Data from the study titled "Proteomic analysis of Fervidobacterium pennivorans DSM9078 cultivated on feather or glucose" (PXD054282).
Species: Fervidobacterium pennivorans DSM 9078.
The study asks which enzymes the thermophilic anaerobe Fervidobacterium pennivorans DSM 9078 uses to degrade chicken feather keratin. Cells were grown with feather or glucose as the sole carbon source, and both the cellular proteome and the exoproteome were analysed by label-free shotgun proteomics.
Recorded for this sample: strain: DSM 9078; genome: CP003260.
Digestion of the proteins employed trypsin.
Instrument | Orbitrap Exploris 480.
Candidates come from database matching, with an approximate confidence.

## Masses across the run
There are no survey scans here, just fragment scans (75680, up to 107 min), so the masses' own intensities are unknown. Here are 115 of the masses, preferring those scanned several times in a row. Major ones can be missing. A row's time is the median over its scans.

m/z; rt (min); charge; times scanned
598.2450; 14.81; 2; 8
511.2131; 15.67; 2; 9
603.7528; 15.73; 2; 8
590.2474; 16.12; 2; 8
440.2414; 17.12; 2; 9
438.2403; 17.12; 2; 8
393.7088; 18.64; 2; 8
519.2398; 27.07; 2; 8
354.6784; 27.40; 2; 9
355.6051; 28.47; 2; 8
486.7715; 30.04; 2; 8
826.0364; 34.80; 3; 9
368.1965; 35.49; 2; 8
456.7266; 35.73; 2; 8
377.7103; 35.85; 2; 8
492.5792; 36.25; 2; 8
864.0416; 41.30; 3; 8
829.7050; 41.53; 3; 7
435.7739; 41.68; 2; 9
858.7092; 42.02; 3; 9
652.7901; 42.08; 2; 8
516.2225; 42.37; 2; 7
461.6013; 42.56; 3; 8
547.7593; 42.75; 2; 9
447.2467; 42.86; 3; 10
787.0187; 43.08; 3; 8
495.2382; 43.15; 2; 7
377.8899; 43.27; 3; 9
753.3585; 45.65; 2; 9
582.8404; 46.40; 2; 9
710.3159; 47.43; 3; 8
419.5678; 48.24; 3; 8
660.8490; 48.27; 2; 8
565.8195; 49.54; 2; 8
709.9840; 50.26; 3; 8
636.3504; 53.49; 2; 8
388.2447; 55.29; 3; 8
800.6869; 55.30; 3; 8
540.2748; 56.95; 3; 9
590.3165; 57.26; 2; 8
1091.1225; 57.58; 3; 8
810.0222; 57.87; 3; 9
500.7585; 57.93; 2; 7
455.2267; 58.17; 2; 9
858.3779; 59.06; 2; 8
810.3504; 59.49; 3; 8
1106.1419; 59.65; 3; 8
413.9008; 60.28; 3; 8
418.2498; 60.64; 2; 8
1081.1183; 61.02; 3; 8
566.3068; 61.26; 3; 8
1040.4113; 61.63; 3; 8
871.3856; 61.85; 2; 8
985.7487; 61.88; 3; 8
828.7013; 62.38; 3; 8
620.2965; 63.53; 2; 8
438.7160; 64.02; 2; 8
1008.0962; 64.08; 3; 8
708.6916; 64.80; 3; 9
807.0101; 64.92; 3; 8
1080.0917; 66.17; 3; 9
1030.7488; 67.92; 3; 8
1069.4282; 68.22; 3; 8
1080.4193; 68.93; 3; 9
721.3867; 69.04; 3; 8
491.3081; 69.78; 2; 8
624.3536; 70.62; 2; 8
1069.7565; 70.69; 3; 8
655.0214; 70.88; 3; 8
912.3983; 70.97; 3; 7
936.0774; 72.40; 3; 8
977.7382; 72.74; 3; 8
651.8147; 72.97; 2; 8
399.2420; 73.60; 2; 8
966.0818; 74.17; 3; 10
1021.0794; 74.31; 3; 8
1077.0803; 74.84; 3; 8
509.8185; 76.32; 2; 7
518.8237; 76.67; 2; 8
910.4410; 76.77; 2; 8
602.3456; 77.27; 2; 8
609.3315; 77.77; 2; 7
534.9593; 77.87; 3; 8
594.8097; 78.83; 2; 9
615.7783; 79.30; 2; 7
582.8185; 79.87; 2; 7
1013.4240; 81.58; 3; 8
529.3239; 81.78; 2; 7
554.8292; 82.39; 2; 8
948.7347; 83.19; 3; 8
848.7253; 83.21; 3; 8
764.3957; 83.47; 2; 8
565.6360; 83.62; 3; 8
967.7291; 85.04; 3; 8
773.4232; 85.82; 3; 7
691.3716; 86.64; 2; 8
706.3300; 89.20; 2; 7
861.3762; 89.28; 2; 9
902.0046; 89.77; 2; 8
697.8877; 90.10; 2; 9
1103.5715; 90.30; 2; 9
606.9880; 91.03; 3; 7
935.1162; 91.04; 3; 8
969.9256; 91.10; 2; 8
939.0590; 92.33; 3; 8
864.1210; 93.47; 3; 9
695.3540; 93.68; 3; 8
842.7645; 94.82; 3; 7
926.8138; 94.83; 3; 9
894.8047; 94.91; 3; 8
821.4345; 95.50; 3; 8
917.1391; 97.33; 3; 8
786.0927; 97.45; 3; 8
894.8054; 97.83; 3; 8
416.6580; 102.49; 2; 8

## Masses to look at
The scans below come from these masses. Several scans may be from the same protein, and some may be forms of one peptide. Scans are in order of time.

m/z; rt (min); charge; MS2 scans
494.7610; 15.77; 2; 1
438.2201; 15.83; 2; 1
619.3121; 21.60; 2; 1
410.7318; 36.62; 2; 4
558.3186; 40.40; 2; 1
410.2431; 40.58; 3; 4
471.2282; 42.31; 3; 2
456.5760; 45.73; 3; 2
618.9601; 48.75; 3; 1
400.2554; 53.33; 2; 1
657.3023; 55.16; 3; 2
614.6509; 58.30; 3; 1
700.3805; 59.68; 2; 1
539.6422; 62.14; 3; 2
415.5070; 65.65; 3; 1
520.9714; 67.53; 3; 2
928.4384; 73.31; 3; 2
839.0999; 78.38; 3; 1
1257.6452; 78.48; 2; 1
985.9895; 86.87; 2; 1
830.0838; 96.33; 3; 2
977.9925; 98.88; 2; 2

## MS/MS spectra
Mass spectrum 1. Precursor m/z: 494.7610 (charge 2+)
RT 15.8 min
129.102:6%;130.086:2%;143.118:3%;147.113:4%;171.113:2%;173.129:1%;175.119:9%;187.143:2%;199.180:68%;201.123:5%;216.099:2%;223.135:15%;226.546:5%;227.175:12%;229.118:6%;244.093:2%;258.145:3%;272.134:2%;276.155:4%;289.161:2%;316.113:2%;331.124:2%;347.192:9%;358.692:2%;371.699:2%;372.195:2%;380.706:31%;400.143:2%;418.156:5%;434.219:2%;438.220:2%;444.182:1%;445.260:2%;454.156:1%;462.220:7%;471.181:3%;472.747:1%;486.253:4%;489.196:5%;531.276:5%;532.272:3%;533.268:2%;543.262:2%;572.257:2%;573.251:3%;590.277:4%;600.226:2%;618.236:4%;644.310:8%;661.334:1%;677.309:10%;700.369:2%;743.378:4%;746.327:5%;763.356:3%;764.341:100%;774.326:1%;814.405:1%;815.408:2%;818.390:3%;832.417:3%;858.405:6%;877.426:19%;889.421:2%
Peak assignments: 175.119 = y1, 289.161 = y2, 445.260 = y3, 661.334 = y5, 380.706 = y6(2+), 438.220 = y7(2+), 229.118 = b2, 700.369 = b6, 814.405 = b7, 272.134 = y2-NH3, 543.262 = y4-NH3, 644.310 = y5-NH3, 743.378 = y6-NH3, 371.699 = y6-H2O(2+), 372.195 = y6-NH3(2+), 858.405 = y7-NH3, 201.123 = a2, 486.253 = precursor-NH3(2+)
Proposed peptide: LDVTDRNR - 99%
From: Ketoreductase domain-containing protein (Ferpe_0221, H9UA29)

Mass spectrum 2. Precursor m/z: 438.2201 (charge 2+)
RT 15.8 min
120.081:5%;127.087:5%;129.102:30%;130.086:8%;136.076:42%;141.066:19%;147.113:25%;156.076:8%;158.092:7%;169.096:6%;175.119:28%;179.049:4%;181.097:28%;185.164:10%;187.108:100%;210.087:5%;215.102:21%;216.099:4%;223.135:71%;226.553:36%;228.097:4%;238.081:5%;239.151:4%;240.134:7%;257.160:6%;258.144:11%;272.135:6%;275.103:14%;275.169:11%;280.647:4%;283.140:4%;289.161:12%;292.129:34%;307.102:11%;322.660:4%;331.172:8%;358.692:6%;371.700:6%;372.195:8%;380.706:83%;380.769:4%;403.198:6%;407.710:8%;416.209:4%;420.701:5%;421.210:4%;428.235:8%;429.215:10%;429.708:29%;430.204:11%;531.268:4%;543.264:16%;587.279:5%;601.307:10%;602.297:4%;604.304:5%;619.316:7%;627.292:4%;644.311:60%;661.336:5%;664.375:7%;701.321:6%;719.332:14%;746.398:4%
Against scan 1, this peptide measures about 113.08 Da lighter. Recurring here: that scan's y1, y2, y5 and y6(2+). Moved by the same mass: that scan's b6 to 587.279 (b5 here), b7 to 701.321 (b6 here).
Peak assignments: 175.119 = y1, 289.161 = y2, 280.647 = y4(2+), 661.336 = y5, 331.172 = y5(2+), 380.706 = y6(2+), 215.102 = b2, 587.279 = b5, 701.321 = b6, 158.092 = y1-NH3, 272.135 = y2-NH3, 428.235 = y3-NH3, 543.264 = y4-NH3, 644.311 = y5-NH3, 322.660 = y5-NH3(2+), 371.700 = y6-H2O(2+), 372.195 = y6-NH3(2+), 187.108 = a2, 429.215 = precursor-H2O(2+), 429.708 = precursor-NH3(2+)
Proposed peptide: DVTDRNR - 95%
From: Ketoreductase domain-containing protein (Ferpe_0221, H9UA29)

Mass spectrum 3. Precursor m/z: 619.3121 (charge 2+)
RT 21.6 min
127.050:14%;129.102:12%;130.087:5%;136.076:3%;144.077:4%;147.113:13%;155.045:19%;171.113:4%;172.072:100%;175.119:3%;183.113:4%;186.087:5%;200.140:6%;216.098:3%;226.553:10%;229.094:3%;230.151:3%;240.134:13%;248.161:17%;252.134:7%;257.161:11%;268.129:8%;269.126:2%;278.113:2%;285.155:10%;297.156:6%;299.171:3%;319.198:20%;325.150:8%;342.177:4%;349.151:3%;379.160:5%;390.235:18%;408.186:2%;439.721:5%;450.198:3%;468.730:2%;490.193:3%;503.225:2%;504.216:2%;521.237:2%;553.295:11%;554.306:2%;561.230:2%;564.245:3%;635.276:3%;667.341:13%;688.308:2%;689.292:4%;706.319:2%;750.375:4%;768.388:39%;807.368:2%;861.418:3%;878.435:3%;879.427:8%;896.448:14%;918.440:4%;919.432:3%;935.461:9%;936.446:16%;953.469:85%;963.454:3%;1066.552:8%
Peak assignments: 147.113 = y1, 248.161 = y2, 319.198 = y3, 390.235 = y4, 553.295 = y5, 667.341 = y6, 768.388 = y7, 896.448 = y8, 953.469 = y9, 1066.552 = y10, 172.072 = b2, 285.155 = b3, 342.177 = b4, 919.432 = b9, 129.102 = y1-H2O, 130.087 = y1-NH3, 230.151 = y2-H2O, 750.375 = y7-H2O, 878.435 = y8-H2O, 879.427 = y8-NH3, 439.721 = y8-H2O(2+), 935.461 = y9-H2O, 936.446 = y9-NH3, 155.045 = b2-NH3, 268.129 = b3-NH3, 325.150 = b4-NH3, 144.077 = a2, 257.161 = a3, 171.113 = internal IG, 186.087 = internal GQ, 216.098 = internal TN, 278.113 = internal NY, 299.171 = internal IGQ, 349.151 = internal NYA, 379.160 = internal TNY, 450.198 = internal TNYA, 136.076 = immonium Y
Proposed peptide: GNIGQTNYAATK - 99%
From: Ketoreductase domain-containing protein (Ferpe_0221, H9UA29)

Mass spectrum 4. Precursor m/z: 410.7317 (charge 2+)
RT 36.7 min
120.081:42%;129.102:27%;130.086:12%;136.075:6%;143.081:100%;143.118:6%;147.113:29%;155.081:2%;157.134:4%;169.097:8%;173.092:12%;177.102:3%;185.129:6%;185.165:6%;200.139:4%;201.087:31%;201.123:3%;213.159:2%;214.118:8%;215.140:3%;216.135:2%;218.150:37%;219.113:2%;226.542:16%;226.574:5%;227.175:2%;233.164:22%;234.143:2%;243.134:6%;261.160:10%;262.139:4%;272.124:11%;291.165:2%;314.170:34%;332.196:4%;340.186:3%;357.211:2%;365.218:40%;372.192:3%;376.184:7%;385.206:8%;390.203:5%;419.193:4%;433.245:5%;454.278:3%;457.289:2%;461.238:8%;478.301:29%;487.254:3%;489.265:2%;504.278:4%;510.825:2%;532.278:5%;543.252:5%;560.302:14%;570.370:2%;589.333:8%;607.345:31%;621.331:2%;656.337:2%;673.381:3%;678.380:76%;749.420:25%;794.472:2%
Peak assignments: 147.113 = y1, 218.150 = y2, 365.218 = y3, 478.301 = y4, 607.345 = y5, 678.380 = y6, 749.420 = y7, 143.081 = b2, 214.118 = b3, 129.102 = y1-H2O, 130.086 = y1-NH3, 200.139 = y2-H2O, 201.123 = y2-NH3, 589.333 = y5-H2O, 656.337 = b7-H2O, 173.092 = internal AE-CO, 201.087 = internal AE, 215.140 = internal EL-CO, 219.113 = internal FA, 233.164 = internal LF-CO, 243.134 = internal EL, 261.160 = internal LF, 272.124 = internal AAE, 314.170 = internal AEL, 332.196 = internal LFA, 372.192 = internal ELF-H2O, 385.206 = internal AAEL, 390.203 = internal ELF, 461.238 = internal AELF, 120.081 = immonium F
Proposed peptide: AAAELFAK - 99%
From: Ketoreductase domain-containing protein (Ferpe_0221, H9UA29)

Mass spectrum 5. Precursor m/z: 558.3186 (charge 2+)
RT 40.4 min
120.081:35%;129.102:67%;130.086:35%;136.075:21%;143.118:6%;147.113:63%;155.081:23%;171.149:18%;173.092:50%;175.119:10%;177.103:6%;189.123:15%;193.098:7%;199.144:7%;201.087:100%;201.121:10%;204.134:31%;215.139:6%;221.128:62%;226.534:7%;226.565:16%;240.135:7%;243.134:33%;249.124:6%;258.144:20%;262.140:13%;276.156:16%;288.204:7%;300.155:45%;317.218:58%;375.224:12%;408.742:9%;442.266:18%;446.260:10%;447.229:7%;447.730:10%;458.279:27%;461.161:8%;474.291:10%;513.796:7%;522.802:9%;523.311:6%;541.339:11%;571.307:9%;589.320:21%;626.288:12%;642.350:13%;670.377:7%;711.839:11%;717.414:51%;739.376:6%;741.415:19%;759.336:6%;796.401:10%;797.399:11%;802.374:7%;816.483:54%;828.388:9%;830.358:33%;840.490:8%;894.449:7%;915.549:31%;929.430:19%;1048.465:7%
Peak assignments: 147.113 = y1, 276.156 = y2, 375.224 = y3, 474.291 = y4, 589.320 = y5, 717.414 = y6, 816.483 = y7, 408.742 = y7(2+), 915.549 = y8, 458.279 = y8(2+), 522.802 = y9(2+), 201.087 = b2, 300.155 = b3, 642.350 = b6, 741.415 = b7, 840.490 = b8, 129.102 = y1-H2O, 130.086 = y1-NH3, 258.144 = y2-H2O, 571.307 = y5-H2O, 513.796 = y9-H2O(2+), 173.092 = a2, 171.149 = internal VV-CO, 199.144 = internal VV, 442.266 = internal VVKD
Proposed peptide: AEVVKDVVEK - 99%
From: Ketoreductase domain-containing protein (Ferpe_0221, H9UA29)

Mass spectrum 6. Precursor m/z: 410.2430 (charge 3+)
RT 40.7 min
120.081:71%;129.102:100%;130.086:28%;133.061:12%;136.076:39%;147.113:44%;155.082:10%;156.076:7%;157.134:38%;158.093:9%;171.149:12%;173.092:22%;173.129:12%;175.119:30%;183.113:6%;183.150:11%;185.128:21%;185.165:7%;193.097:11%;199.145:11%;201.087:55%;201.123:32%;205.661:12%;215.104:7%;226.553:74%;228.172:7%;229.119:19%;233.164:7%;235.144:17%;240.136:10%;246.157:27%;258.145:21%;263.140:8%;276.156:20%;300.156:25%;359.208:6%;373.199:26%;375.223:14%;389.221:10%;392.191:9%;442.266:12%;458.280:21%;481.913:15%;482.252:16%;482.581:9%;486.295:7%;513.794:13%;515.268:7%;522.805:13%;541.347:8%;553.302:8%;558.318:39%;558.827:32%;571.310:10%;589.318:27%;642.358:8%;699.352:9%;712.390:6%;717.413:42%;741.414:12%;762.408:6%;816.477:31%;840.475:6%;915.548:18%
Relative to scan 5, this peptide measures about 113.08 Da heavier. The peaks in common include that scan's y2, y3, y5, y6, y7, y8, y8(2+) and y9(2+).
Peak assignments: 147.113 = y1, 276.156 = y2, 375.223 = y3, 589.318 = y5, 717.413 = y6, 359.208 = y6(2+), 816.477 = y7, 915.548 = y8, 458.280 = y8(2+), 522.805 = y9(2+), 558.318 = y10(2+), 185.128 = b2, 129.102 = y1-H2O, 130.086 = y1-NH3, 258.145 = y2-H2O, 571.310 = y5-H2O, 513.794 = y9-H2O(2+), 157.134 = a2, 300.156 = internal AEV, 442.266 = internal VVKD
Proposed peptide: IAEVVKDVVEK - 99%
From: Ketoreductase domain-containing protein (Ferpe_0221, H9UA29)

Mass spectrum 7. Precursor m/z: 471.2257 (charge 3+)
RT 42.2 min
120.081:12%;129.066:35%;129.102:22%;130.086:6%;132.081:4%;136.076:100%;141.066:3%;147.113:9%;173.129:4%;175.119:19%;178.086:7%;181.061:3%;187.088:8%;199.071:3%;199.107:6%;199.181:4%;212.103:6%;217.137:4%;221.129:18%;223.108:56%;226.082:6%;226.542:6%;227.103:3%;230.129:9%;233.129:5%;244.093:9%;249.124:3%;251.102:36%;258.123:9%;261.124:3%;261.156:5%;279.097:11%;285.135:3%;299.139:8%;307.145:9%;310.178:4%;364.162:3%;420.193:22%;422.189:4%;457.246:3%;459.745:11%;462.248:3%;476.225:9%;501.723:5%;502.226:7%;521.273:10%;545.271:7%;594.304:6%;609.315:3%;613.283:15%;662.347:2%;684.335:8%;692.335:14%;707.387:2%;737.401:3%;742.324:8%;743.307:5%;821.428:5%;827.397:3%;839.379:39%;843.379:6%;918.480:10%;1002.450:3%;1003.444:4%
Peak assignments: 147.113 = y1, 310.178 = y2, 457.246 = y3, 594.304 = y4, 707.387 = y5, 821.428 = y6, 918.480 = y7, 459.745 = y7(2+), 251.102 = b2, 129.102 = y1-H2O, 130.086 = y1-NH3, 223.108 = a2, 462.248 = internal PNIH, 609.315 = internal PNIHF, 120.081 = immonium F, 136.076 = immonium Y
Proposed peptide: SYENPNIHFYK - 99%
From: Ketoreductase domain-containing protein (Ferpe_0221, H9UA29)

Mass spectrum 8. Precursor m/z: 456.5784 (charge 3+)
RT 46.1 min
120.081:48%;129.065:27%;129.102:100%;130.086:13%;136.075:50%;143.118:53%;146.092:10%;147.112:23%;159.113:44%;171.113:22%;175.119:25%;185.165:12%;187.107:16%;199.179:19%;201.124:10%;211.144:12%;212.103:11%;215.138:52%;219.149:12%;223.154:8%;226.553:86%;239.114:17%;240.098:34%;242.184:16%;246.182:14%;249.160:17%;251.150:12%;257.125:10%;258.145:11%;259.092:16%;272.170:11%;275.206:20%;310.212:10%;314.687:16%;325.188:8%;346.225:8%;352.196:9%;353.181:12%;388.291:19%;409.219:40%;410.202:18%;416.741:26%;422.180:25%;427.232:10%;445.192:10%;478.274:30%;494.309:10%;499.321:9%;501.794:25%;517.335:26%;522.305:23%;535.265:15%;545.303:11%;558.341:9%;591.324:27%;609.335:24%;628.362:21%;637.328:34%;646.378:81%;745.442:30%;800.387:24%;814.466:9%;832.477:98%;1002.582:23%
Peak assignments: 175.119 = y1, 422.180 = y3, 535.265 = y4, 251.150 = b2, 478.274 = b4, 346.225 = b3-H2O, 223.154 = a2
Proposed peptide: HLLNINQIC[Carbamidomethyl]SR - 90%
From: Fe-S oxidoreductase (Ferpe_0402, H9UAJ9)

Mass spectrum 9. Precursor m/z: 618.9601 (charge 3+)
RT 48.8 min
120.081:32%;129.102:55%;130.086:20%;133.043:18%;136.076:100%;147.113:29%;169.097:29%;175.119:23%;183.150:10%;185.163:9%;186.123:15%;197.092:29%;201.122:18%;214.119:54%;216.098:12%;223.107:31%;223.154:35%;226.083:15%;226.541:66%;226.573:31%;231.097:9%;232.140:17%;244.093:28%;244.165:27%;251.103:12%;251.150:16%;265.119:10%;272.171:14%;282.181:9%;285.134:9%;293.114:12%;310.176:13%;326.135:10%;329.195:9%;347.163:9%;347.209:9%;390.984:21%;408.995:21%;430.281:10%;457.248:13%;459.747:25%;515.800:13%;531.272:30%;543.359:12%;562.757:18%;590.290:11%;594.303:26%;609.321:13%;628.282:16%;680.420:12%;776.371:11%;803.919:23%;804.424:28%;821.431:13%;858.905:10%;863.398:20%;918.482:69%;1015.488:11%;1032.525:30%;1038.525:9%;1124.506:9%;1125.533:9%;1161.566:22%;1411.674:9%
Against scan 7, this peptide measures about 443.20 Da heavier. Recurring here: that scan's y1, y2, y3, y4, y6, y7 and y7(2+).
Peak assignments: 147.113 = y1, 310.176 = y2, 457.248 = y3, 594.303 = y4, 821.431 = y6, 918.482 = y7, 459.747 = y7(2+), 1032.525 = y8, 1161.566 = y9, 1411.674 = y11, 214.119 = b2, 129.102 = y1-H2O, 130.086 = y1-NH3, 197.092 = b2-NH3, 326.135 = b3-NH3, 186.123 = a2, 120.081 = immonium F, 136.076 = immonium Y
Proposed peptide: VNETSYENPNIHFYK - 99%
From: Ketoreductase domain-containing protein (Ferpe_0221, H9UA29)

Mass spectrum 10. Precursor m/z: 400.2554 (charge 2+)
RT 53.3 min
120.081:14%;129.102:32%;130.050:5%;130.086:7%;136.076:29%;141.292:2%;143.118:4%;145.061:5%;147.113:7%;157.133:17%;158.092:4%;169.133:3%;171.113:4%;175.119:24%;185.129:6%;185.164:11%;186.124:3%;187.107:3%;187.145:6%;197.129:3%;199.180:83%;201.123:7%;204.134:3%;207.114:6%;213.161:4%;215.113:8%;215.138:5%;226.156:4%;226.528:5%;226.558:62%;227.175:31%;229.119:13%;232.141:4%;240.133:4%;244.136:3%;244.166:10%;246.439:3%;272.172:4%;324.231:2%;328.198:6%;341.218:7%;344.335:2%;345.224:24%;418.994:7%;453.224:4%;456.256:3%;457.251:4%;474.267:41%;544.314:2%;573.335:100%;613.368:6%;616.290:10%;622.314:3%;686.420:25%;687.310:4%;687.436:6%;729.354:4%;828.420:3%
Peak assignments: 175.119 = y1, 232.141 = y2, 345.224 = y3, 474.267 = y4, 573.335 = y5, 686.420 = y6, 227.175 = b2, 158.092 = y1-NH3, 215.113 = y2-NH3, 328.198 = y3-NH3, 456.256 = y4-H2O, 199.180 = a2, 143.118 = internal IG-CO, 171.113 = internal IG, 185.164 = internal LV-CO, 201.123 = internal VE-CO, 213.161 = internal LV, 229.119 = internal VE
Proposed peptide: LLVEIGR - 99%
From: Fe-S oxidoreductase (Ferpe_0402, H9UAJ9)

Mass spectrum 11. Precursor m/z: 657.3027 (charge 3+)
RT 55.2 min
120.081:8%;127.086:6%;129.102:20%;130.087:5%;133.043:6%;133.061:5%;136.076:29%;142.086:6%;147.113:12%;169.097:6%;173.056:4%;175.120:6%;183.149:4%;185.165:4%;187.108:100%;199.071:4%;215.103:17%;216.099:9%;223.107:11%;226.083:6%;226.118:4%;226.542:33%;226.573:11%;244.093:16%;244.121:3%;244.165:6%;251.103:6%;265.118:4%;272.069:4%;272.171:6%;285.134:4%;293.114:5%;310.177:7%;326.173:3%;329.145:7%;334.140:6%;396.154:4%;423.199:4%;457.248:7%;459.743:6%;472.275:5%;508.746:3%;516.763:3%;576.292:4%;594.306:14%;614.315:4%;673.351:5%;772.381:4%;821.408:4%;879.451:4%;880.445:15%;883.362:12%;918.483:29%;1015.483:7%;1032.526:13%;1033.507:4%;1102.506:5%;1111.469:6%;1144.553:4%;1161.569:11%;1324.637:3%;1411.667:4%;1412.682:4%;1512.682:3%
Against scan 9, the neutral mass is about 115.03 Da heavier. Shared peaks include scan 9's y2, y3, y4, y7, y7(2+), y8, y9 and y11. Shifted by that mass: that scan's b2 to 329.145 (b3 here).
Peak assignments: 147.113 = y1, 310.177 = y2, 457.248 = y3, 594.306 = y4, 918.483 = y7, 459.743 = y7(2+), 1032.526 = y8, 516.763 = y8(2+), 1161.569 = y9, 1324.637 = y10, 1411.667 = y11, 215.103 = b2, 329.145 = b3, 129.102 = y1-H2O, 130.087 = y1-NH3, 576.292 = y4-H2O, 1144.553 = y9-NH3, 187.108 = a2, 216.099 = internal NE-CO, 223.107 = internal SY-CO, 226.083 = internal NE-H2O, 244.093 = internal NE, 251.103 = internal SY, 265.118 = internal YE-CO, 285.134 = internal HF, 293.114 = internal YE, 772.381 = internal PNIHFY, 120.081 = immonium F, 136.076 = immonium Y, 1412.682 = y11+i
Proposed peptide: DVNETSYENPNIHFYK - 99%
From: Ketoreductase domain-containing protein (Ferpe_0221, H9UA29)

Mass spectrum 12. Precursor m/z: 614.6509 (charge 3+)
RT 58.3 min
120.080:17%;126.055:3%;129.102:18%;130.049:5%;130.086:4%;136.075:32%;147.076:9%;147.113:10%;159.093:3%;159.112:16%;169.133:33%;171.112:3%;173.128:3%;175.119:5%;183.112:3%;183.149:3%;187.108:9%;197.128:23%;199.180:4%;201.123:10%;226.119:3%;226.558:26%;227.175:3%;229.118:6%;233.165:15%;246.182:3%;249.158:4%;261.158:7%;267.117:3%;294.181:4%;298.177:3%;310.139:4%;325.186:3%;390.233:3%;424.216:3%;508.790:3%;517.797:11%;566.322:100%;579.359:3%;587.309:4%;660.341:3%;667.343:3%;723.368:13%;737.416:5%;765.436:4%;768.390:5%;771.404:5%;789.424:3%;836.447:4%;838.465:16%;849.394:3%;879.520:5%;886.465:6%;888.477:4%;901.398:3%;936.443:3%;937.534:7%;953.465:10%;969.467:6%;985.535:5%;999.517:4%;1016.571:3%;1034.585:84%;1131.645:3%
Compared with scan 3, the neutral mass is about 604.32 Da heavier. The peaks in common include scan 3's y1, y4, y6, y7 and y9.
Peak assignments: 147.113 = y1, 390.233 = y4, 667.343 = y6, 768.390 = y7, 953.465 = y9, 187.108 = b2, 129.102 = y1-H2O, 130.086 = y1-NH3, 936.443 = y9-NH3, 325.186 = b4-H2O, 587.309 = b6-H2O, 159.112 = a2, 136.075 = immonium Y
Proposed peptide: SVVGVYGNIGQTNYAATK - 90%
From: Ketoreductase domain-containing protein (Ferpe_0221, H9UA29)

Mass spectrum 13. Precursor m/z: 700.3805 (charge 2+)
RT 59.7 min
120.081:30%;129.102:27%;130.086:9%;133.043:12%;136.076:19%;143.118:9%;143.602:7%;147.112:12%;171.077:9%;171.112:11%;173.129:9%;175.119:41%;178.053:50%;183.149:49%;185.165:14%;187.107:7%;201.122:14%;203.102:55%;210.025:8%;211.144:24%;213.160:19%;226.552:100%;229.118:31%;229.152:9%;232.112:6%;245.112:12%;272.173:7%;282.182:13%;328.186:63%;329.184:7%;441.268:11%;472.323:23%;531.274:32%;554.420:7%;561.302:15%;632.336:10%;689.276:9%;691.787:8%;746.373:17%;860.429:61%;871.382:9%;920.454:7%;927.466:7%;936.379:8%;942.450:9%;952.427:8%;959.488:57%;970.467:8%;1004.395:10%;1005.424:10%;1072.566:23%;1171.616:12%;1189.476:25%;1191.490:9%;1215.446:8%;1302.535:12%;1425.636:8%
Peak assignments: 561.302 = y5, 632.336 = y6, 746.373 = y7, 860.429 = y8, 959.488 = y9, 1072.566 = y10, 229.118 = b2, 328.186 = b3, 441.268 = b4, 942.450 = y9-NH3, 201.122 = a2
Proposed peptide: IDVLVNNAGITRD - 99%
From: Ketoreductase domain-containing protein (Ferpe_0221, H9UA29)

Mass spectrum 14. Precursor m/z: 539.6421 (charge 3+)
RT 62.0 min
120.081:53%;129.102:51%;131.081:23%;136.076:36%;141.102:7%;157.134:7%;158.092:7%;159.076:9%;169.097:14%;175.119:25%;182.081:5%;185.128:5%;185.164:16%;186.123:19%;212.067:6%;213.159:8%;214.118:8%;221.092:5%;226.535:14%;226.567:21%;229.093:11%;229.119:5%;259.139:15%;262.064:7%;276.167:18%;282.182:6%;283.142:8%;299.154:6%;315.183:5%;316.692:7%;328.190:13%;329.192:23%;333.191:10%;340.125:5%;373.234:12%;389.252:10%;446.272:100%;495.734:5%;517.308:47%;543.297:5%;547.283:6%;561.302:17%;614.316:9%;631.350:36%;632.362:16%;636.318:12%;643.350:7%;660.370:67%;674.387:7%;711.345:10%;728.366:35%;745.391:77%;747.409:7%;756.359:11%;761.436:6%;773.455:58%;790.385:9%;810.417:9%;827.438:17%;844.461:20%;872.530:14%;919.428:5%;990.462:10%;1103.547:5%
Peak assignments: 175.119 = y1, 276.167 = y2, 389.252 = y3, 517.308 = y5, 631.350 = y6, 745.391 = y7, 844.461 = y8, 333.191 = b3, 446.272 = b4, 561.302 = b5, 660.370 = b6, 773.455 = b7, 872.530 = b8, 158.092 = y1-NH3, 259.139 = y2-NH3, 186.123 = y3-H2O(2+), 728.366 = y7-NH3, 827.438 = y8-NH3, 315.183 = b3-H2O, 543.297 = b5-H2O, 643.350 = b6-NH3, 185.164 = internal VL-CO, 213.159 = internal VL, 214.118 = internal VN, 229.093 = internal NN, 229.119 = internal ID, 120.081 = immonium F
Proposed peptide: FGKIDVLVNNAGITR - 99%
From: Ketoreductase domain-containing protein (Ferpe_0221, H9UA29)

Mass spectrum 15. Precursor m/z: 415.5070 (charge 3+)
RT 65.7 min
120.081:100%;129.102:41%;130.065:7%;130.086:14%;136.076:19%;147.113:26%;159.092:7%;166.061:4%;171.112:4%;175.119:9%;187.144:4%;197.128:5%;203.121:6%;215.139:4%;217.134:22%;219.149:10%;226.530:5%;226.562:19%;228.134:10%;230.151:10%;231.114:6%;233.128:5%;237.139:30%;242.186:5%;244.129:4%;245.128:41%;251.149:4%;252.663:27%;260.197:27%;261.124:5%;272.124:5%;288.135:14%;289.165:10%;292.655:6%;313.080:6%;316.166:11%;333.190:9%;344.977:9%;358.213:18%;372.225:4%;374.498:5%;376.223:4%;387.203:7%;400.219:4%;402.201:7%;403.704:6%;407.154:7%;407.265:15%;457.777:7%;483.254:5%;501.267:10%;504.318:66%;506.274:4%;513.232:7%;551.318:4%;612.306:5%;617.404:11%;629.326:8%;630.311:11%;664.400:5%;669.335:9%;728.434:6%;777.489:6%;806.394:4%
Peak assignments: nothing assigned
Proposed peptide: none found
Some peaks fit a peptide that may have been co-isolated: TKDGVQLPFLK, charge 3, m/z 415.91; its peaks: 147.113 = y1, 230.151 = b2, 260.197 = y2, 402.201 = b4, 407.265 = y3, 501.267 = b5, 504.318 = y4, 617.404 = y5, 629.326 = b6

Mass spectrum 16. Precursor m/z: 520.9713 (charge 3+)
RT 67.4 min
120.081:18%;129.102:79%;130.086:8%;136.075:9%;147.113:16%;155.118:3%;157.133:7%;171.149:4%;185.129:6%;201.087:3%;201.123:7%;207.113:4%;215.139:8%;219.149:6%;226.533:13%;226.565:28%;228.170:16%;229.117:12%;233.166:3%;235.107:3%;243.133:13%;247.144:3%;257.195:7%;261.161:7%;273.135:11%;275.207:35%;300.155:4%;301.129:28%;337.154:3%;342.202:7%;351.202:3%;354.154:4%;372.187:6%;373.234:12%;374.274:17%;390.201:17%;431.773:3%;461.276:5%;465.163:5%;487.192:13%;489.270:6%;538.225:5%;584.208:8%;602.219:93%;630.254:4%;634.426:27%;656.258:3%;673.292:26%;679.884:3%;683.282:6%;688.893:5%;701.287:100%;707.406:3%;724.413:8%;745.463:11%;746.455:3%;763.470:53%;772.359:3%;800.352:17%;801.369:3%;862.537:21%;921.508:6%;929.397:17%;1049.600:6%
Relative to scan 6, the neutral mass is about 332.18 Da heavier. Recurring here: that scan's b2 and y1. Shifted by that mass, divided by the ion's charge: that scan's y3 to 707.406 (y6 here), y5 to 921.508 (y8 here), y6 to 1049.600 (y9 here), y9(2+) to 688.893 (y12(2+) here), y10(2+) to 724.413 (y13(2+) here).
Peak assignments: 147.113 = y1, 351.202 = y3, 707.406 = y6, 921.508 = y8, 1049.600 = y9, 688.893 = y12(2+), 724.413 = y13(2+), 185.129 = b2, 129.102 = y1-H2O, 130.086 = y1-NH3, 679.884 = y12-H2O(2+), 157.133 = a2, 120.081 = immonium F
Proposed peptide: IAEVVKDVVEKFGK - 90%
From: Ketoreductase domain-containing protein (Ferpe_0221, H9UA29)

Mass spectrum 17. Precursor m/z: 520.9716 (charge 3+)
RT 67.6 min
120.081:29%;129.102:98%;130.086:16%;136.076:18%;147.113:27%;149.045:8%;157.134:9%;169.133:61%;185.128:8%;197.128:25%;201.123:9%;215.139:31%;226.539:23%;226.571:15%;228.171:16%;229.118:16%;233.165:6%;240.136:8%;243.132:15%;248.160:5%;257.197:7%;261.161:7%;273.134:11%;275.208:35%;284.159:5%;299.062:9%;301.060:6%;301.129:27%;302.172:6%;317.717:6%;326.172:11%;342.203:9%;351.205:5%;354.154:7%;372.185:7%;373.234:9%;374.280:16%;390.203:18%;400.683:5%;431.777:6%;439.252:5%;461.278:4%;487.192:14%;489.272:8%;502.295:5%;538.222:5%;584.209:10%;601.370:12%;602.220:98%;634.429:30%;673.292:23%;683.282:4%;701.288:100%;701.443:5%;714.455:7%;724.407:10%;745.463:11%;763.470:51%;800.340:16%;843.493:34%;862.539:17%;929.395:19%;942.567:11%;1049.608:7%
The same precursor as scan 16 and at about the same time. The peaks in common include scan 16's b2, y1, y3, y9 and y13(2+).
Peak assignments: 147.113 = y1, 351.205 = y3, 1049.608 = y9, 724.407 = y13(2+), 185.128 = b2, 129.102 = y1-H2O, 130.086 = y1-NH3, 157.134 = a2, 120.081 = immonium F
Proposed peptide: IAEVVKDVVEKFGK - 90%
From: Ketoreductase domain-containing protein (Ferpe_0221, H9UA29)

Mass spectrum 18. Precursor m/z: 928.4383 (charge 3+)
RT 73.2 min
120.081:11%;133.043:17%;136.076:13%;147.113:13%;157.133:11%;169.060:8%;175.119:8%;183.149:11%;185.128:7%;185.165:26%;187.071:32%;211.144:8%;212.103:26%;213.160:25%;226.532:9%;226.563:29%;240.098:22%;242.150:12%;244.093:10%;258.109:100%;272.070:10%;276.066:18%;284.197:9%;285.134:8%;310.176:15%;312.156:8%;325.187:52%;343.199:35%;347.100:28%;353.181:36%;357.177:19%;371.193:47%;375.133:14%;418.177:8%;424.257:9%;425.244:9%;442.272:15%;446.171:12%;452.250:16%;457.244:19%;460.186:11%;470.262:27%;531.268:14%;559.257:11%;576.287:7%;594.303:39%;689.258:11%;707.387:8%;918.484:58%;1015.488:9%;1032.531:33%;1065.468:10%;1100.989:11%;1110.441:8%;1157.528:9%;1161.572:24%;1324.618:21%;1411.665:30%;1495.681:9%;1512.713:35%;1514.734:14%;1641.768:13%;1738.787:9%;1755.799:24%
Compared with scan 11, the neutral mass is about 813.41 Da heavier. The peaks in common include that scan's y1, y2, y3, y4, y7, y8, y9 and y11.
Peak assignments: 147.113 = y1, 310.176 = y2, 457.244 = y3, 594.303 = y4, 707.387 = y5, 918.484 = y7, 1032.531 = y8, 1161.572 = y9, 1411.665 = y11, 1512.713 = y12, 1641.768 = y13, 1755.799 = y14, 1065.468 = y17(2+), 1100.989 = y18(2+), 1157.528 = y19(2+), 187.071 = b2, 258.109 = b3, 371.193 = b4, 470.262 = b5, 1495.681 = y12-NH3, 1738.787 = y14-NH3, 169.060 = b2-H2O, 240.098 = b3-H2O, 353.181 = b4-H2O, 452.250 = b5-H2O, 343.199 = a4, 157.133 = internal AI-CO, 185.128 = internal AI, 185.165 = internal IV-CO, 212.103 = internal NP, 213.160 = internal IV, 242.150 = internal GAI, 244.093 = internal NE, 276.066 = internal C[Carbamidomethyl]D, 284.197 = internal AIV, 285.134 = internal HF, 325.187 = internal PNI, 347.100 = internal AC[Carbamidomethyl]D, 375.133 = internal C[Carbamidomethyl]DV, 446.171 = internal AC[Carbamidomethyl]DV, 460.186 = internal IAC[Carbamidomethyl]D, 120.081 = immonium F, 133.043 = immonium C(cam), 136.076 = immonium Y
Proposed peptide: EGAIVIAC[Carbamidomethyl]DVNETSYENPNIHFYK - 99%
From: Ketoreductase domain-containing protein (Ferpe_0221, H9UA29)

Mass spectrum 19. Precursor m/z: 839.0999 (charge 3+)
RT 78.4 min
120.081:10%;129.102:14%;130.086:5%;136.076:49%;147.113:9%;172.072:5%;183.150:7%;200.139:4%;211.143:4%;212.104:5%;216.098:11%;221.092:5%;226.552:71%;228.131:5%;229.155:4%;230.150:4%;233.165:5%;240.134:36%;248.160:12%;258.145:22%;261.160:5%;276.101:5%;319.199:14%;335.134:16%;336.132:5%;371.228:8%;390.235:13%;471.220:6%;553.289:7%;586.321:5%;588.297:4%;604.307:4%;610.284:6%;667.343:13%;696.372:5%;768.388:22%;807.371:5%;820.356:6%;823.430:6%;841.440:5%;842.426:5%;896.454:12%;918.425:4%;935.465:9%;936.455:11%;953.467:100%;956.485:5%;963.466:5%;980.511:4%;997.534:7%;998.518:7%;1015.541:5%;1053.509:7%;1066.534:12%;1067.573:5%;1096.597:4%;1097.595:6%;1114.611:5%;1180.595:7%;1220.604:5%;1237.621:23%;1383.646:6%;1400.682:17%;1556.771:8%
Peak assignments: 147.113 = y1, 248.160 = y2, 319.199 = y3, 390.235 = y4, 667.343 = y6, 768.388 = y7, 896.454 = y8, 953.467 = y9, 1180.595 = y11, 1237.621 = y12, 1400.682 = y13, 1556.771 = y15, 258.145 = b3, 371.228 = b4, 586.321 = b6, 1015.541 = b11, 1114.611 = b12, 129.102 = y1-H2O, 130.086 = y1-NH3, 935.465 = y9-H2O, 936.455 = y9-NH3, 1220.604 = y12-NH3, 1383.646 = y13-NH3, 956.485 = y19-NH3(2+), 240.134 = b3-H2O, 841.440 = b9-H2O, 842.426 = b9-NH3, 997.534 = b11-H2O, 998.518 = b11-NH3, 1096.597 = b12-H2O, 1097.595 = b12-NH3, 230.150 = a3, 172.072 = internal GN, 216.098 = internal NT, 221.092 = internal YG, 335.134 = internal YGN, 136.076 = immonium Y
Proposed peptide: GSIINTSSVVGVYGNIGQTNYAATK at M+1 - 99%
From: Ketoreductase domain-containing protein (Ferpe_0221, H9UA29)

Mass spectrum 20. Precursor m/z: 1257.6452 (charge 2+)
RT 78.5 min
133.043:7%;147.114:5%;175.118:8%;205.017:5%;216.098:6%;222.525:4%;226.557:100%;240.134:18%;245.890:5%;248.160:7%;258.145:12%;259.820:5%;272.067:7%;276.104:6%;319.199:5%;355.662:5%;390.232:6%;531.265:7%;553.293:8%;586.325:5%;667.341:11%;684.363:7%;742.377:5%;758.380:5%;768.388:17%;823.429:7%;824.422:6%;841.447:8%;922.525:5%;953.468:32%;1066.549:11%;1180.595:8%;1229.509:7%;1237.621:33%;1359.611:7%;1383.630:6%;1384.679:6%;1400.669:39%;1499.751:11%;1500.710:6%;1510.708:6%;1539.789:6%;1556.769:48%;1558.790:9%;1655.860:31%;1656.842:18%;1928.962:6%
Compared with scan 12, this peptide measures about 672.34 Da heavier. The peaks in common include that scan's y1, y4, y6, y7 and y9.
Peak assignments: 147.114 = y1, 248.160 = y2, 319.199 = y3, 390.232 = y4, 553.293 = y5, 667.341 = y6, 768.388 = y7, 953.468 = y9, 1066.549 = y10, 1180.595 = y11, 1237.621 = y12, 1400.669 = y13, 1499.751 = y14, 1556.769 = y15, 1655.860 = y16, 1928.962 = y19, 258.145 = b3, 586.325 = b6, 1383.630 = y13-NH3, 240.134 = b3-H2O, 742.377 = b8-H2O, 841.447 = b9-H2O, 216.098 = internal NT
Proposed peptide: GSIINTSSVVGVYGNIGQTNYAATK - 99%
From: Ketoreductase domain-containing protein (Ferpe_0221, H9UA29)

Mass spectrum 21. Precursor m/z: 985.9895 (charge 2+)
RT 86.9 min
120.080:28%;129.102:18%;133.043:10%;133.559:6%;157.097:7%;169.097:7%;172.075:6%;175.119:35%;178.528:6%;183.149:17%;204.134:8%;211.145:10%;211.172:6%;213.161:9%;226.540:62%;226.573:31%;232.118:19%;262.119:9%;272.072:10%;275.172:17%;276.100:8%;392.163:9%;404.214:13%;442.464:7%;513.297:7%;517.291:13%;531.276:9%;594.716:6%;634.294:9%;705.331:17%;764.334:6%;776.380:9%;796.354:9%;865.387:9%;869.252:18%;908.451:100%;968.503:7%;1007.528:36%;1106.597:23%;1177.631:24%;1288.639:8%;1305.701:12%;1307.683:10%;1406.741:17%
Peak assignments: 204.134 = y2, 275.172 = y3, 404.214 = y4, 517.291 = y5, 908.451 = y8, 1007.528 = y9, 1106.597 = y10, 1177.631 = y11, 1305.701 = y12, 1406.741 = y13, 157.097 = b2, 865.387 = b8, 1288.639 = y12-NH3, 129.102 = a2, 262.119 = internal FN, 392.163 = internal PYM, 634.294 = internal PYMLE, 705.331 = internal PYMLEA, 120.080 = immonium F
Proposed peptide: GVFNM[Oxidation]TQAVVPYMLEAGK - 99%
From: Ketoreductase domain-containing protein (Ferpe_0221, H9UA29)

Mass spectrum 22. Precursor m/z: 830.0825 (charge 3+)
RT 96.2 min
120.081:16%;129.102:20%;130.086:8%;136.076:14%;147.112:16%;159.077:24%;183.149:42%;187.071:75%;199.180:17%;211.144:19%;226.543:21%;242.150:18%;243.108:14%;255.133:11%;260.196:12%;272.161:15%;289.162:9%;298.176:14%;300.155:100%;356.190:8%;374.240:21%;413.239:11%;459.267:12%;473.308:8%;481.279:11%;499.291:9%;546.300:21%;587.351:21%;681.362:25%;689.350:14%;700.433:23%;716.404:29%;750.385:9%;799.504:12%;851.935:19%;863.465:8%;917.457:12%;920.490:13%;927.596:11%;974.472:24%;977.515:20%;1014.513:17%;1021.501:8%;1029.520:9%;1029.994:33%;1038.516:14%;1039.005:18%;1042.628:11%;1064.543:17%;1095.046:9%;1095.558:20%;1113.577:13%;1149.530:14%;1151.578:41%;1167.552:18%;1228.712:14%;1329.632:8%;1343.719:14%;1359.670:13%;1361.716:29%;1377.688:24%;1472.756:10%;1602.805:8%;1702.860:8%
Peak assignments: 147.112 = y1, 260.196 = y2, 374.240 = y3, 473.308 = y4, 587.351 = y5, 700.433 = y6, 799.504 = y7, 927.596 = y8, 1042.628 = y9, 1228.712 = y10, 1343.719 = y11, 1702.860 = y14, 851.935 = y14(2+), 917.457 = y15(2+), 974.472 = y16(2+), 1095.046 = y18(2+), 1151.578 = y19(2+), 187.071 = b2, 300.155 = b3, 413.239 = b4, 129.102 = y1-H2O, 130.086 = y1-NH3, 1029.994 = y17-NH3(2+), 159.077 = a2, 272.161 = a3, 242.150 = internal IQ, 243.108 = internal QN, 356.190 = internal IQN
Proposed peptide: DALIQNMTEEDWDKVINVNLK - 99%
From: Ketoreductase domain-containing protein (Ferpe_0221, H9UA29)

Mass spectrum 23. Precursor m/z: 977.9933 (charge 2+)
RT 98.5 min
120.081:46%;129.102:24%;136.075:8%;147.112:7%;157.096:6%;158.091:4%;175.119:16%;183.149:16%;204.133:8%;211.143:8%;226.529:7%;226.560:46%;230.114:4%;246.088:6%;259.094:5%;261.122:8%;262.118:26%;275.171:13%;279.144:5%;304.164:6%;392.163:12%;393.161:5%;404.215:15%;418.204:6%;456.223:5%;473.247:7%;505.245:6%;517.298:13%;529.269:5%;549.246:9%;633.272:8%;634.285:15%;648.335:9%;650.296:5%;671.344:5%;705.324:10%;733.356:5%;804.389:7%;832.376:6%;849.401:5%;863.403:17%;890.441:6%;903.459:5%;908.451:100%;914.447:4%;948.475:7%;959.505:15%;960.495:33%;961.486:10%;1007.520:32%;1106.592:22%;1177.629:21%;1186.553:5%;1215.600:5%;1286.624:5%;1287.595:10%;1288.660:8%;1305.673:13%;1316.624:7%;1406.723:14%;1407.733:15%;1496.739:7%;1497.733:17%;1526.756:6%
Against scan 21, this peptide measures about 15.99 Da lighter. Shared peaks include scan 21's y4, y5, y8, y9, y10, y11, y12 and y13. Moved by the same mass: scan 21's b8 to 849.401.
Peak assignments: 147.112 = y1, 204.133 = y2, 275.171 = y3, 404.215 = y4, 517.298 = y5, 648.335 = y6, 908.451 = y8, 1007.520 = y9, 1106.592 = y10, 1177.629 = y11, 1305.673 = y12, 1406.723 = y13, 157.096 = b2, 304.164 = b3, 418.204 = b4, 549.246 = b5, 650.296 = b6, 849.401 = b8, 890.441 = y8-H2O, 1288.660 = y12-NH3, 633.272 = b6-NH3, 129.102 = a2, 230.114 = internal TQ, 246.088 = internal NM, 261.122 = internal PY, 262.118 = internal FN, 392.163 = internal PYM, 505.245 = internal PYML, 634.285 = internal PYMLE, 705.324 = internal PYMLEA, 120.081 = immonium F, 136.075 = immonium Y, 1407.733 = y13+i
Proposed peptide: GVFNMTQAVVPYMLEAGK - 99%
From: Ketoreductase domain-containing protein (Ferpe_0221, H9UA29)

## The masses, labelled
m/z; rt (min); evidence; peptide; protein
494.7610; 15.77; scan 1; LDVTDRNR; Ketoreductase domain-containing protein (H9UA29)
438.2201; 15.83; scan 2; DVTDRNR; Ketoreductase domain-containing protein (H9UA29)
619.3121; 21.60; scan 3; GNIGQTNYAATK; Ketoreductase domain-containing protein (H9UA29)
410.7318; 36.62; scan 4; AAAELFAK; Ketoreductase domain-containing protein (H9UA29)
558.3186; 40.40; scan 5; AEVVKDVVEK; Ketoreductase domain-containing protein (H9UA29)
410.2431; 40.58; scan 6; IAEVVKDVVEK; Ketoreductase domain-containing protein (H9UA29)
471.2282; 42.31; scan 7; SYENPNIHFYK; Ketoreductase domain-containing protein (H9UA29)
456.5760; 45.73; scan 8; HLLNINQIC[Carbamidomethyl]SR; Fe-S oxidoreductase (H9UAJ9)
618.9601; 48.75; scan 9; VNETSYENPNIHFYK; Ketoreductase domain-containing protein (H9UA29)
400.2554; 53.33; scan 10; LLVEIGR; Fe-S oxidoreductase (H9UAJ9)
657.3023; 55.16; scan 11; DVNETSYENPNIHFYK; Ketoreductase domain-containing protein (H9UA29)
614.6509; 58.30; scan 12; SVVGVYGNIGQTNYAATK; Ketoreductase domain-containing protein (H9UA29)
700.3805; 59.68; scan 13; IDVLVNNAGITRD; Ketoreductase domain-containing protein (H9UA29)
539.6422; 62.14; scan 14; FGKIDVLVNNAGITR; Ketoreductase domain-containing protein (H9UA29)
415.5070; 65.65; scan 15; unlabelled; -
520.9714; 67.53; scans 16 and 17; IAEVVKDVVEKFGK; Ketoreductase domain-containing protein (H9UA29)
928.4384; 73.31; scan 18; EGAIVIAC[Carbamidomethyl]DVNETSYENPNIHFYK; Ketoreductase domain-containing protein (H9UA29)
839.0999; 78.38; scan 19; GSIINTSSVVGVYGNIGQTNYAATK at M+1; Ketoreductase domain-containing protein (H9UA29)
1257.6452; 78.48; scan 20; GSIINTSSVVGVYGNIGQTNYAATK; Ketoreductase domain-containing protein (H9UA29)
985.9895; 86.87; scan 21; GVFNM[Oxidation]TQAVVPYMLEAGK; Ketoreductase domain-containing protein (H9UA29)
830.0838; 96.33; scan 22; DALIQNMTEEDWDKVINVNLK; Ketoreductase domain-containing protein (H9UA29)
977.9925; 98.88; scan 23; GVFNMTQAVVPYMLEAGK; Ketoreductase domain-containing protein (H9UA29)

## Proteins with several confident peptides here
- Scans 1, 2, 3, 4, 5, 6, 7, 9, 11, 12, 13, 14, 16, 17, 18, 19, 20, 21, 22 and 23: 17 peptides of Ketoreductase domain-containing protein (Ferpe_0221, H9UA29). These scans cover residues 20-149 of its 239 residues.
- Scans 8 and 10: 2 peptides of Fe-S oxidoreductase (Ferpe_0402, H9UAJ9). These scans cover residues 178-188 and 221-227 of its 468 residues.